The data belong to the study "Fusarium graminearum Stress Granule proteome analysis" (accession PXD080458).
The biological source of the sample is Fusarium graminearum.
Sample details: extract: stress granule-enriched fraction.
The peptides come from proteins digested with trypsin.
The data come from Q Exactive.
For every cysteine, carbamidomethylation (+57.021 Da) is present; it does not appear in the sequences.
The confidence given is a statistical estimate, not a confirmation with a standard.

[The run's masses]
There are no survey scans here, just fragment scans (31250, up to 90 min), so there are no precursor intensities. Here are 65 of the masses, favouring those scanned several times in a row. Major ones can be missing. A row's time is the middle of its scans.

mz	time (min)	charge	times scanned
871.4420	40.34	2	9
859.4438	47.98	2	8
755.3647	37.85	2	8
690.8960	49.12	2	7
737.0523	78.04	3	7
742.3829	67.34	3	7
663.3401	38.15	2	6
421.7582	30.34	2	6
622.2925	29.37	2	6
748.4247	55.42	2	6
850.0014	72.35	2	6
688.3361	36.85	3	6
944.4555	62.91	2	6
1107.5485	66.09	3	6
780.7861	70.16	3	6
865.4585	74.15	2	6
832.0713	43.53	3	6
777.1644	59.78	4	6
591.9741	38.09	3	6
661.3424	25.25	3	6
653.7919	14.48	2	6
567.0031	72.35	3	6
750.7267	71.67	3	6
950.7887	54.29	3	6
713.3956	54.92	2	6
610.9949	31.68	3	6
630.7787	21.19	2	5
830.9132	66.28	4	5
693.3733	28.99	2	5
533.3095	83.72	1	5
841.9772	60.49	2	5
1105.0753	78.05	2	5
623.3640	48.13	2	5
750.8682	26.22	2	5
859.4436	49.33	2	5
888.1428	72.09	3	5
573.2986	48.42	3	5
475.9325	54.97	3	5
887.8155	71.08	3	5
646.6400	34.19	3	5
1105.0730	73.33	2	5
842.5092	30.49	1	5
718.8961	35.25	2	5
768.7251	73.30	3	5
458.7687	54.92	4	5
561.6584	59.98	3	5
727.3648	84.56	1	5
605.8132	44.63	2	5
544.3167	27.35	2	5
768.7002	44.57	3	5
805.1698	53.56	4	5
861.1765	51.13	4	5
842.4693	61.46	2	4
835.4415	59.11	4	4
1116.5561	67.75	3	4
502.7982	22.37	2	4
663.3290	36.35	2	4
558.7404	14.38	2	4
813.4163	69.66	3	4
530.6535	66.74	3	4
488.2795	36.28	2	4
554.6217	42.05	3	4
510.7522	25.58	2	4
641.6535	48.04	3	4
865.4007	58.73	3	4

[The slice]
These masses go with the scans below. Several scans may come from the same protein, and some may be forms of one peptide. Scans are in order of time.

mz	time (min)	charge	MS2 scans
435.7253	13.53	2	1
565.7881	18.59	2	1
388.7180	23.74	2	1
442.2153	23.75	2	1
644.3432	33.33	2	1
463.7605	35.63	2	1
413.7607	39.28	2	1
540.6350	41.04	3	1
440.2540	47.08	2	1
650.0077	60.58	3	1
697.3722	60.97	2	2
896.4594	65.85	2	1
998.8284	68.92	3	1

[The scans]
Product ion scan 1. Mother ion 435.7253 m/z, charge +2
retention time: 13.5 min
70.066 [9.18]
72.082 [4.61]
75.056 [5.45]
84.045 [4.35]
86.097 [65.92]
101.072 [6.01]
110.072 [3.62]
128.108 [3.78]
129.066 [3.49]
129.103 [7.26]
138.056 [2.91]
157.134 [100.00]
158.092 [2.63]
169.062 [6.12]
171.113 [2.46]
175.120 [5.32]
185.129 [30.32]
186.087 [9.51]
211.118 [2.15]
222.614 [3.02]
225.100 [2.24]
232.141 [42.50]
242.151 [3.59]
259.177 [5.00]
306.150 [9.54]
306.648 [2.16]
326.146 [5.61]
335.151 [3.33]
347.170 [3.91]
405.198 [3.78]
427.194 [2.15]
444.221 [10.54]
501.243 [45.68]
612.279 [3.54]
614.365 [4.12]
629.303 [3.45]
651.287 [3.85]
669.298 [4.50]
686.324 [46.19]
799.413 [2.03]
Proposed peptide: ALGQGPDGR
Estimated confidence: 99%
Source protein: glutamate--tRNA ligase (FUG_LOCUS542030, A0A4U9F0U5, Gibberella zeae)
Peak assignments:
175.120	y1
232.141	y2
347.170	y3
444.221	y4
222.614	y4^2
501.243	y5
629.303	y6
686.324	y7
799.413	y8
185.129	b2
242.151	b3
158.092	y1-NH3
427.194	y4-NH3
612.279	y6-NH3
306.150	y6-H2O^2
669.298	y7-NH3
335.151	y7-NH3^2
157.134	a2
171.113	LG internal
186.087	GQ internal
70.066	immonium P
84.045	immonium Q-NH3
86.097	immonium L/I
101.072	immonium Q

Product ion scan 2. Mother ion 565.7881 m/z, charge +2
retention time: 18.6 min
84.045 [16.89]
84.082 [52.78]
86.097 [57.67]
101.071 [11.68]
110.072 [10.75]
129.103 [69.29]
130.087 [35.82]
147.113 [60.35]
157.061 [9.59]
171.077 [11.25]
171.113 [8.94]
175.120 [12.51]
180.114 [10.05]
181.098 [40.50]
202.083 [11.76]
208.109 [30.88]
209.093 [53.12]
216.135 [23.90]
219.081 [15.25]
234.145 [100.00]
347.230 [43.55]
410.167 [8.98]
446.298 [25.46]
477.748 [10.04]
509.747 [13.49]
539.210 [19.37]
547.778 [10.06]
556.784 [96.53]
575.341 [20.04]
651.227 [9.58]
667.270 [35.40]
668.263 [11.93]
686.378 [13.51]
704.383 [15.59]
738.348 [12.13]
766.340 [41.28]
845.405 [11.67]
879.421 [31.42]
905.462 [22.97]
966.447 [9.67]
Proposed peptide: QPSNEEVLSK
Estimated confidence: 99%
Source protein: Eukaryotic translation initiation factor 3 subunit M (FUG_LOCUS425951, A0A4U9FCH6, Gibberella zeae)
Peak assignments:
147.113	y1
234.145	y2
347.230	y3
446.298	y4
575.341	y5
704.383	y6
905.462	y8
129.103	y1-H2O
130.087	y1-NH3
216.135	y2-H2O
686.378	y6-H2O
208.109	b2-H2O
209.093	b2-NH3
410.167	b4-NH3
539.210	b5-NH3
667.270	b6-H2O
766.340	b7-H2O
879.421	b8-H2O
966.447	b9-H2O
101.071	a1
556.784	prec-H2O^2
202.083	SN internal
84.045	immonium E-H2O
84.082	immonium K-NH3
86.097	immonium L/I

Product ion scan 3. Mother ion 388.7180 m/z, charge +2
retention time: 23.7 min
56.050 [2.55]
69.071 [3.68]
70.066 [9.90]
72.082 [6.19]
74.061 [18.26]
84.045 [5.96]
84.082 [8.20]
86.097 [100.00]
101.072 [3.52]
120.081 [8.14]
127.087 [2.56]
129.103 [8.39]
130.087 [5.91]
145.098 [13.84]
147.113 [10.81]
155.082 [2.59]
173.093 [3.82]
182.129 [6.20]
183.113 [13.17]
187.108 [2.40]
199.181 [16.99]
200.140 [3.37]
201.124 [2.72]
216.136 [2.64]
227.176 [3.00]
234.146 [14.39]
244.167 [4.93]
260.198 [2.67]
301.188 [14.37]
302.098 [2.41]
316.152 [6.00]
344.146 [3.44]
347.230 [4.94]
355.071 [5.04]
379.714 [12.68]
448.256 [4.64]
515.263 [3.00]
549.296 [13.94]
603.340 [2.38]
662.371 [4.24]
Proposed peptide: QVTFGPK
Estimated confidence: 99%
Source protein: glutamate--tRNA ligase (FUG_LOCUS542030, A0A4U9F0U5, Gibberella zeae)
Peak assignments:
147.113	y1
244.167	y2
301.188	y3
448.256	y4
129.103	y1-H2O
130.087	y1-NH3
515.263	b5-H2O
101.072	a1
200.140	a2
379.714	prec-H2O^2
70.066	immonium P
72.082	immonium V
74.061	immonium T
84.045	immonium Q-NH3
84.082	immonium K-NH3
120.081	immonium F

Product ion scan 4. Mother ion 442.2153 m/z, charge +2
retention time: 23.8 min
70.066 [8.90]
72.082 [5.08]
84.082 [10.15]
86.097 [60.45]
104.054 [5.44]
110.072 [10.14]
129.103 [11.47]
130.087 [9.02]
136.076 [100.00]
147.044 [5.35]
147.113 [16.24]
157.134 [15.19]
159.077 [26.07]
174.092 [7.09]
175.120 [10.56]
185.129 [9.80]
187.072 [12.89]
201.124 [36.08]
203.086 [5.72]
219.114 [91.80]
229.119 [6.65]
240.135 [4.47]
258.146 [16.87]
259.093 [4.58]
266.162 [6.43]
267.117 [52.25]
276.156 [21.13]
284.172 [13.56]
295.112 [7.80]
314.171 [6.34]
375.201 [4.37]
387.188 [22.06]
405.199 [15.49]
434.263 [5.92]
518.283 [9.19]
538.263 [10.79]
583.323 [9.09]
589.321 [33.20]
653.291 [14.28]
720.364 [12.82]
Proposed peptide: YMAIEEK
Estimated confidence: 99%
Source protein: glutamate--tRNA ligase (FUG_LOCUS542030, A0A4U9F0U5, Gibberella zeae)
Peak assignments:
147.113	y1
276.156	y2
405.199	y3
518.283	y4
589.321	y5
720.364	y6
295.112	b2
129.103	y1-H2O
130.087	y1-NH3
258.146	y2-H2O
387.188	y3-H2O
267.117	a2
157.134	AI-CO internal
185.129	AI internal
203.086	MA internal
259.093	EE internal
314.171	AIE internal
84.082	immonium K-NH3
86.097	immonium L/I
104.054	immonium M
136.076	immonium Y

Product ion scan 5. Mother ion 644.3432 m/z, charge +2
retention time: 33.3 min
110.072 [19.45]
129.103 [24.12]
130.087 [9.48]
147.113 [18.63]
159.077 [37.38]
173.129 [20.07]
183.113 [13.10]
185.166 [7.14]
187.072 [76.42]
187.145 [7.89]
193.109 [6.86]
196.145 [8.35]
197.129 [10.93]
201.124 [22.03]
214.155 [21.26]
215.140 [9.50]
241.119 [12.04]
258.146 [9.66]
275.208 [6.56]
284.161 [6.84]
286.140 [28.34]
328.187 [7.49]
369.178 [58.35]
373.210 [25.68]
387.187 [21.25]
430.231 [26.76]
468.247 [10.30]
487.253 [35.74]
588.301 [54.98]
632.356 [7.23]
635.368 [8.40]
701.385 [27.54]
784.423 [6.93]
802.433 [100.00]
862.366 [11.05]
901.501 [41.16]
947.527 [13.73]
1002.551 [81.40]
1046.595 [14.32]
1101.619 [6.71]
Proposed peptide: DAVTVTITGGPEK
Estimated confidence: 99%
Source protein: glutamate--tRNA ligase (FUG_LOCUS542030, A0A4U9F0U5, Gibberella zeae)
Peak assignments:
147.113	y1
373.210	y3
430.231	y4
487.253	y5
588.301	y6
701.385	y7
802.433	y8
901.501	y9
1002.551	y10
1101.619	y11
187.072	b2
286.140	b3
387.187	b4
129.103	y1-H2O
130.087	y1-NH3
784.423	y8-H2O
369.178	b4-H2O
468.247	b5-H2O
159.077	a2
258.146	a3
173.129	VT-CO internal
183.113	VT-H2O internal
187.145	TI-CO internal
197.129	TI-H2O internal
201.124	VT internal
215.140	TI internal

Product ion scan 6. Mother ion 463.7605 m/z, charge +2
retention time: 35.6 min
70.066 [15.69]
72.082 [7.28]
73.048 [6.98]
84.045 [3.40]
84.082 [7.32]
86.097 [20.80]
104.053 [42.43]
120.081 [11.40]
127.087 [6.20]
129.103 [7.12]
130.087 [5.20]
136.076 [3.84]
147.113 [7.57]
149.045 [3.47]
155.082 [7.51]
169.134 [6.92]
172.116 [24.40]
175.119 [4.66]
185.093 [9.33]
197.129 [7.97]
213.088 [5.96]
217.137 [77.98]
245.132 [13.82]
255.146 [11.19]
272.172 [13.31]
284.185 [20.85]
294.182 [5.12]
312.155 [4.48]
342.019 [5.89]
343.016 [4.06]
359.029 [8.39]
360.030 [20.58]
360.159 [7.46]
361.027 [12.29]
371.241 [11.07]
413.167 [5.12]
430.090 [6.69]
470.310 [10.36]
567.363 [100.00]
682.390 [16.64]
Proposed peptide: MLDPVVPR
Estimated confidence: 99%
Source protein: glutamate--tRNA ligase (FUG_LOCUS542030, A0A4U9F0U5, Gibberella zeae)
Peak assignments:
175.119	y1
272.172	y2
371.241	y3
470.310	y4
567.363	y5
284.185	y5^2
682.390	y6
245.132	b2
360.159	b3
255.146	y2-NH3
217.137	a2
169.134	PV-CO internal
185.093	DP-CO internal
197.129	PV internal
213.088	DP internal
312.155	DPV internal
70.066	immonium P
72.082	immonium V
86.097	immonium L/I
104.053	immonium M

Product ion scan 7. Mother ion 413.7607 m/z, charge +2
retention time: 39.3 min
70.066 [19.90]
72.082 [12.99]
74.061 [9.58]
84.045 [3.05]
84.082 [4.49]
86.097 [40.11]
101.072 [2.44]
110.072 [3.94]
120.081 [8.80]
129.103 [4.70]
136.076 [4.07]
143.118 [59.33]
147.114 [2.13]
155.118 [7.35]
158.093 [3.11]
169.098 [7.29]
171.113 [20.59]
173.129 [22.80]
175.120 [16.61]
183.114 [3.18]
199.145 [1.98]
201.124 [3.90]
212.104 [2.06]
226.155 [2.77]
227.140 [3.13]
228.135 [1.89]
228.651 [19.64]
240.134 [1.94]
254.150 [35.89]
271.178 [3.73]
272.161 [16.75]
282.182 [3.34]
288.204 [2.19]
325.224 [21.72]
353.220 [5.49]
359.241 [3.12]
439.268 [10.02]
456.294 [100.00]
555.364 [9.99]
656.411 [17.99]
Proposed peptide: GLTVPALR
Estimated confidence: 99%
Source protein: glutamate--tRNA ligase (FUG_LOCUS542030, A0A4U9F0U5, Gibberella zeae)
Peak assignments:
175.120	y1
288.204	y2
359.241	y3
456.294	y4
228.651	y4^2
555.364	y5
656.411	y6
171.113	b2
272.161	b3
158.093	y1-NH3
271.178	y2-NH3
439.268	y4-NH3
254.150	b3-H2O
353.220	b4-H2O
143.118	a2
169.098	PA internal
173.129	TV-CO internal
183.114	TV-H2O internal
201.124	TV internal
282.182	PAL internal
70.066	immonium P
72.082	immonium V
74.061	immonium T
86.097	immonium L/I

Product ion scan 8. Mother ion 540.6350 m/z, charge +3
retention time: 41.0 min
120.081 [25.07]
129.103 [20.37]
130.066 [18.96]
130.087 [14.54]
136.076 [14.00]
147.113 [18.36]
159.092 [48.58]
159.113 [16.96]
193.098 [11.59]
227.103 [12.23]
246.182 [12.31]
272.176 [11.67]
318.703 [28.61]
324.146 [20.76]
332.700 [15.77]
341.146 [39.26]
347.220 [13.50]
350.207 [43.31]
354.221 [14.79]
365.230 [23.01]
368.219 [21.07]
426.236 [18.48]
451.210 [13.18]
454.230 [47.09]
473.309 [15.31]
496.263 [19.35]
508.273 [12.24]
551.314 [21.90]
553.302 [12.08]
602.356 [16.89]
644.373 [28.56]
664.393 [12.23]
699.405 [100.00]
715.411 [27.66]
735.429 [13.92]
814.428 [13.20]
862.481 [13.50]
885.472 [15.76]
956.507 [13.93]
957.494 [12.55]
Proposed peptide: KVHWLAADPENLVK
Estimated confidence: 99%
Source protein: glutamate--tRNA ligase (FUG_LOCUS542030, A0A4U9F0U5, Gibberella zeae)
Peak assignments:
147.113	y1
246.182	y2
473.309	y4
602.356	y5
699.405	y6
350.207	y6^2
814.428	y7
885.472	y8
956.507	y9
365.230	b3
551.314	b4
664.393	b5
332.700	b5^2
735.429	b6
368.219	b6^2
129.103	y1-H2O
130.087	y1-NH3
347.220	b3-H2O
227.103	PE internal
324.146	HW internal
341.146	PEN internal
454.230	PENL internal
553.302	PENLV internal
159.092	immonium W

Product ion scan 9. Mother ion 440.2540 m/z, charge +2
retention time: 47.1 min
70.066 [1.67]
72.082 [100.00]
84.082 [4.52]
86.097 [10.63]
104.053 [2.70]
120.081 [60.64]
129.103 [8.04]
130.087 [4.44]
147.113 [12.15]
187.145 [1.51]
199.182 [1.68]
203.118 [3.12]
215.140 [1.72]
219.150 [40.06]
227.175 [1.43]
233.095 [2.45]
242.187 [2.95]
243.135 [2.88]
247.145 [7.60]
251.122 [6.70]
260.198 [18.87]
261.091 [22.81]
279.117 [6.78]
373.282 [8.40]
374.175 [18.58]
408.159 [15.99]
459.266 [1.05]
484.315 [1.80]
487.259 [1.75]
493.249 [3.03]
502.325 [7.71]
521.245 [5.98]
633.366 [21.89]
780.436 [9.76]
Proposed peptide: VFMEILK
Estimated confidence: 99%
Source protein: Eukaryotic translation initiation factor 3 subunit M (FUG_LOCUS425951, A0A4U9FCH6, Gibberella zeae)
Peak assignments:
147.113	y1
260.198	y2
373.282	y3
502.325	y4
633.366	y5
780.436	y6
247.145	b2
129.103	y1-H2O
130.087	y1-NH3
242.187	y2-H2O
484.315	y4-H2O
219.150	a2
199.182	IL-CO internal
215.140	EI-CO internal
227.175	IL internal
233.095	ME-CO internal
243.135	EI internal
251.122	FM-CO internal
261.091	ME internal
279.117	FM internal
374.175	MEI internal
408.159	FME internal
487.259	MEIL internal
521.245	FMEI internal
72.082	immonium V
84.082	immonium K-NH3
86.097	immonium L/I
104.053	immonium M
120.081	immonium F

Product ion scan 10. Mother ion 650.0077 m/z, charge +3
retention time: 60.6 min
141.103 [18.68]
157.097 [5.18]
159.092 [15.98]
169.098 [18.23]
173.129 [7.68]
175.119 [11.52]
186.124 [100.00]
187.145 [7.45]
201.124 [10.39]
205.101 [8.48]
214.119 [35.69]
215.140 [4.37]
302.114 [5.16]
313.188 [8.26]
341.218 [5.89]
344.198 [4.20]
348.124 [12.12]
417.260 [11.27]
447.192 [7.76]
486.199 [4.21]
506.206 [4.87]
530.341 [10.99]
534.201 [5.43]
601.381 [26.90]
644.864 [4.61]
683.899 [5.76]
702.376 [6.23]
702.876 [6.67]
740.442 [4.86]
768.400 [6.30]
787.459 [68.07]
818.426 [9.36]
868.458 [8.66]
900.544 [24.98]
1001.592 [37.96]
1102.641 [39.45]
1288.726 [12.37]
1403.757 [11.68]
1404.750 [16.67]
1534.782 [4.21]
Proposed peptide: NVVTMDWTTIWAINKR
Estimated confidence: 99%
Source protein: glutamate--tRNA ligase (FUG_LOCUS542030, A0A4U9F0U5, Gibberella zeae)
Peak assignments:
175.119	y1
417.260	y3
530.341	y4
601.381	y5
787.459	y6
900.544	y7
1001.592	y8
1102.641	y9
1288.726	y10
644.864	y10^2
1403.757	y11
702.376	y11^2
1534.782	y12
818.426	y13^2
214.119	b2
313.188	b3
186.124	a2
173.129	VT-CO internal
187.145	TI-CO internal
201.124	VT internal
215.140	TI internal
302.114	DW internal
348.124	TMD internal
447.192	VTMD internal
534.201	TMDW internal
159.092	immonium W
702.876	y11^2 isotope
1404.750	y11 isotope

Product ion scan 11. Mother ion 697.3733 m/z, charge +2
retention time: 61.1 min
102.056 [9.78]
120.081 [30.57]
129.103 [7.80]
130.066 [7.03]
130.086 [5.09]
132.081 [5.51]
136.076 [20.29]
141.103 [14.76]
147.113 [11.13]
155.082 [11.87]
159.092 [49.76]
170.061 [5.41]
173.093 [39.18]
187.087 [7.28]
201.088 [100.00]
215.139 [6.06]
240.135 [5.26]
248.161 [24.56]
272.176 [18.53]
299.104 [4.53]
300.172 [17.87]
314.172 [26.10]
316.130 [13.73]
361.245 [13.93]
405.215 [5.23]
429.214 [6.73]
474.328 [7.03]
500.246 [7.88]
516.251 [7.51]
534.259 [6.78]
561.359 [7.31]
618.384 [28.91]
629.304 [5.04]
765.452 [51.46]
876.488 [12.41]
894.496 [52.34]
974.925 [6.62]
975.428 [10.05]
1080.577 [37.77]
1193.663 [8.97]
Proposed peptide: AELWEFGSLITK
Estimated confidence: 99%
Source protein: glutamate--tRNA ligase (FUG_LOCUS542030, A0A4U9F0U5, Gibberella zeae)
Peak assignments:
147.113	y1
248.161	y2
361.245	y3
474.328	y4
561.359	y5
618.384	y6
765.452	y7
894.496	y8
1080.577	y9
1193.663	y10
201.088	b2
314.172	b3
129.103	y1-H2O
130.086	y1-NH3
876.488	y8-H2O
173.093	a2
215.139	IT internal
272.176	LW-CO internal
300.172	LW internal
316.130	WE internal
405.215	FGSL internal
429.214	ELW internal
102.056	immonium E
120.081	immonium F
159.092	immonium W

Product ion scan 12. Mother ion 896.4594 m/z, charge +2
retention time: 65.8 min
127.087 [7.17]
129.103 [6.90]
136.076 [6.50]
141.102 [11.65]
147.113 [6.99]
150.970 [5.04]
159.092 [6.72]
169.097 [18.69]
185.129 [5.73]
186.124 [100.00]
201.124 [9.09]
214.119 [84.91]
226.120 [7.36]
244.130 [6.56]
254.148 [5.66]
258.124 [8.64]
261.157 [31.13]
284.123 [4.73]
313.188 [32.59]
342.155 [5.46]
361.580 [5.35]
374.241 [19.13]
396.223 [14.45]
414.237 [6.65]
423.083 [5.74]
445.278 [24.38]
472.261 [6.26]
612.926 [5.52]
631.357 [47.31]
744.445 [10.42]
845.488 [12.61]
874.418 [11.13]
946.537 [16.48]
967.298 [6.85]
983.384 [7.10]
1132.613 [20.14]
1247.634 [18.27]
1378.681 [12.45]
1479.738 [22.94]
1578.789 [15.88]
Compared with scan 10, this peptide measures about 156.10 Da lighter. The peaks in common include scan 10's b2 and b3. Moved by the same mass: scan 10's y3 to 261.157 (y2 here), y4 to 374.241 (y3 here), y5 to 445.278 (y4 here), y6 to 631.357 (y5 here), y7 to 744.445 (y6 here).
Proposed peptide: NVVTMDWTTIWAINK
Estimated confidence: 99%
Source protein: glutamate--tRNA ligase (FUG_LOCUS542030, A0A4U9F0U5, Gibberella zeae)
Peak assignments:
147.113	y1
261.157	y2
374.241	y3
445.278	y4
631.357	y5
744.445	y6
845.488	y7
946.537	y8
1132.613	y9
1247.634	y10
1378.681	y11
1479.738	y12
1578.789	y13
214.119	b2
313.188	b3
414.237	b4
129.103	y1-H2O
244.130	y2-NH3
396.223	b4-H2O
186.124	a2
185.129	AI internal
201.124	VT internal
258.124	WA internal
159.092	immonium W

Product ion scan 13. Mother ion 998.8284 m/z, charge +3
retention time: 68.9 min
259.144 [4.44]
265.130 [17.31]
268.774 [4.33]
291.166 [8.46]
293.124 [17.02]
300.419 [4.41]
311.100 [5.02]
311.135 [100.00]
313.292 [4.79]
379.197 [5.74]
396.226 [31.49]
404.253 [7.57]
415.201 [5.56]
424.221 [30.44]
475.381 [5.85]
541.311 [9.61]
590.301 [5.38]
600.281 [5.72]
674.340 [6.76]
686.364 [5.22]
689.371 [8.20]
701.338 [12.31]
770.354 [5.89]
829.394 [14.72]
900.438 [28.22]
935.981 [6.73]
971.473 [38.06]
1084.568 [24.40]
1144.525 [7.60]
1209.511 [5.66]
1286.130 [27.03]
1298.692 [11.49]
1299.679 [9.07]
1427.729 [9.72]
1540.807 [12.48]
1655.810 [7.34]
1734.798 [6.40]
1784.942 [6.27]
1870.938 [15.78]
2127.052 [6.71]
Proposed peptide: unidentified

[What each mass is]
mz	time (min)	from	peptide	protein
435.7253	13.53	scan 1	ALGQGPDGR	glutamate--tRNA ligase (A0A4U9F0U5)
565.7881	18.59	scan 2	QPSNEEVLSK	Eukaryotic translation initiation factor 3 subunit M (A0A4U9FCH6)
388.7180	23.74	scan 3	QVTFGPK	glutamate--tRNA ligase (A0A4U9F0U5)
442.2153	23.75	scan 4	YMAIEEK	glutamate--tRNA ligase (A0A4U9F0U5)
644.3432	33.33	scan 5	DAVTVTITGGPEK	glutamate--tRNA ligase (A0A4U9F0U5)
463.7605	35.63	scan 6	MLDPVVPR	glutamate--tRNA ligase (A0A4U9F0U5)
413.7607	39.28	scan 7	GLTVPALR	glutamate--tRNA ligase (A0A4U9F0U5)
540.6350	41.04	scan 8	KVHWLAADPENLVK	glutamate--tRNA ligase (A0A4U9F0U5)
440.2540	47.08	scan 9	VFMEILK	Eukaryotic translation initiation factor 3 subunit M (A0A4U9FCH6)
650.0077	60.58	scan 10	NVVTMDWTTIWAINKR	glutamate--tRNA ligase (A0A4U9F0U5)
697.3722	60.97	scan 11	AELWEFGSLITK	glutamate--tRNA ligase (A0A4U9F0U5)
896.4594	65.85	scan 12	NVVTMDWTTIWAINK	glutamate--tRNA ligase (A0A4U9F0U5)
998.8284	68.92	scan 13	not assigned	-

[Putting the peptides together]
- Scans 1, 3, 4, 5, 6, 7, 8, 10, 11 and 12: 10 peptides of glutamate--tRNA ligase (FUG_LOCUS542030, A0A4U9F0U5, Gibberella zeae). These scans cover residues 385-392, 403-446, 465-471, 527-552 and 603-611 of its 624 residues.
- Scans 2 and 9: 2 peptides of Eukaryotic translation initiation factor 3 subunit M (FUG_LOCUS425951, A0A4U9FCH6, Gibberella zeae). These scans cover residues 44-53 and 133-139 of its 446 residues.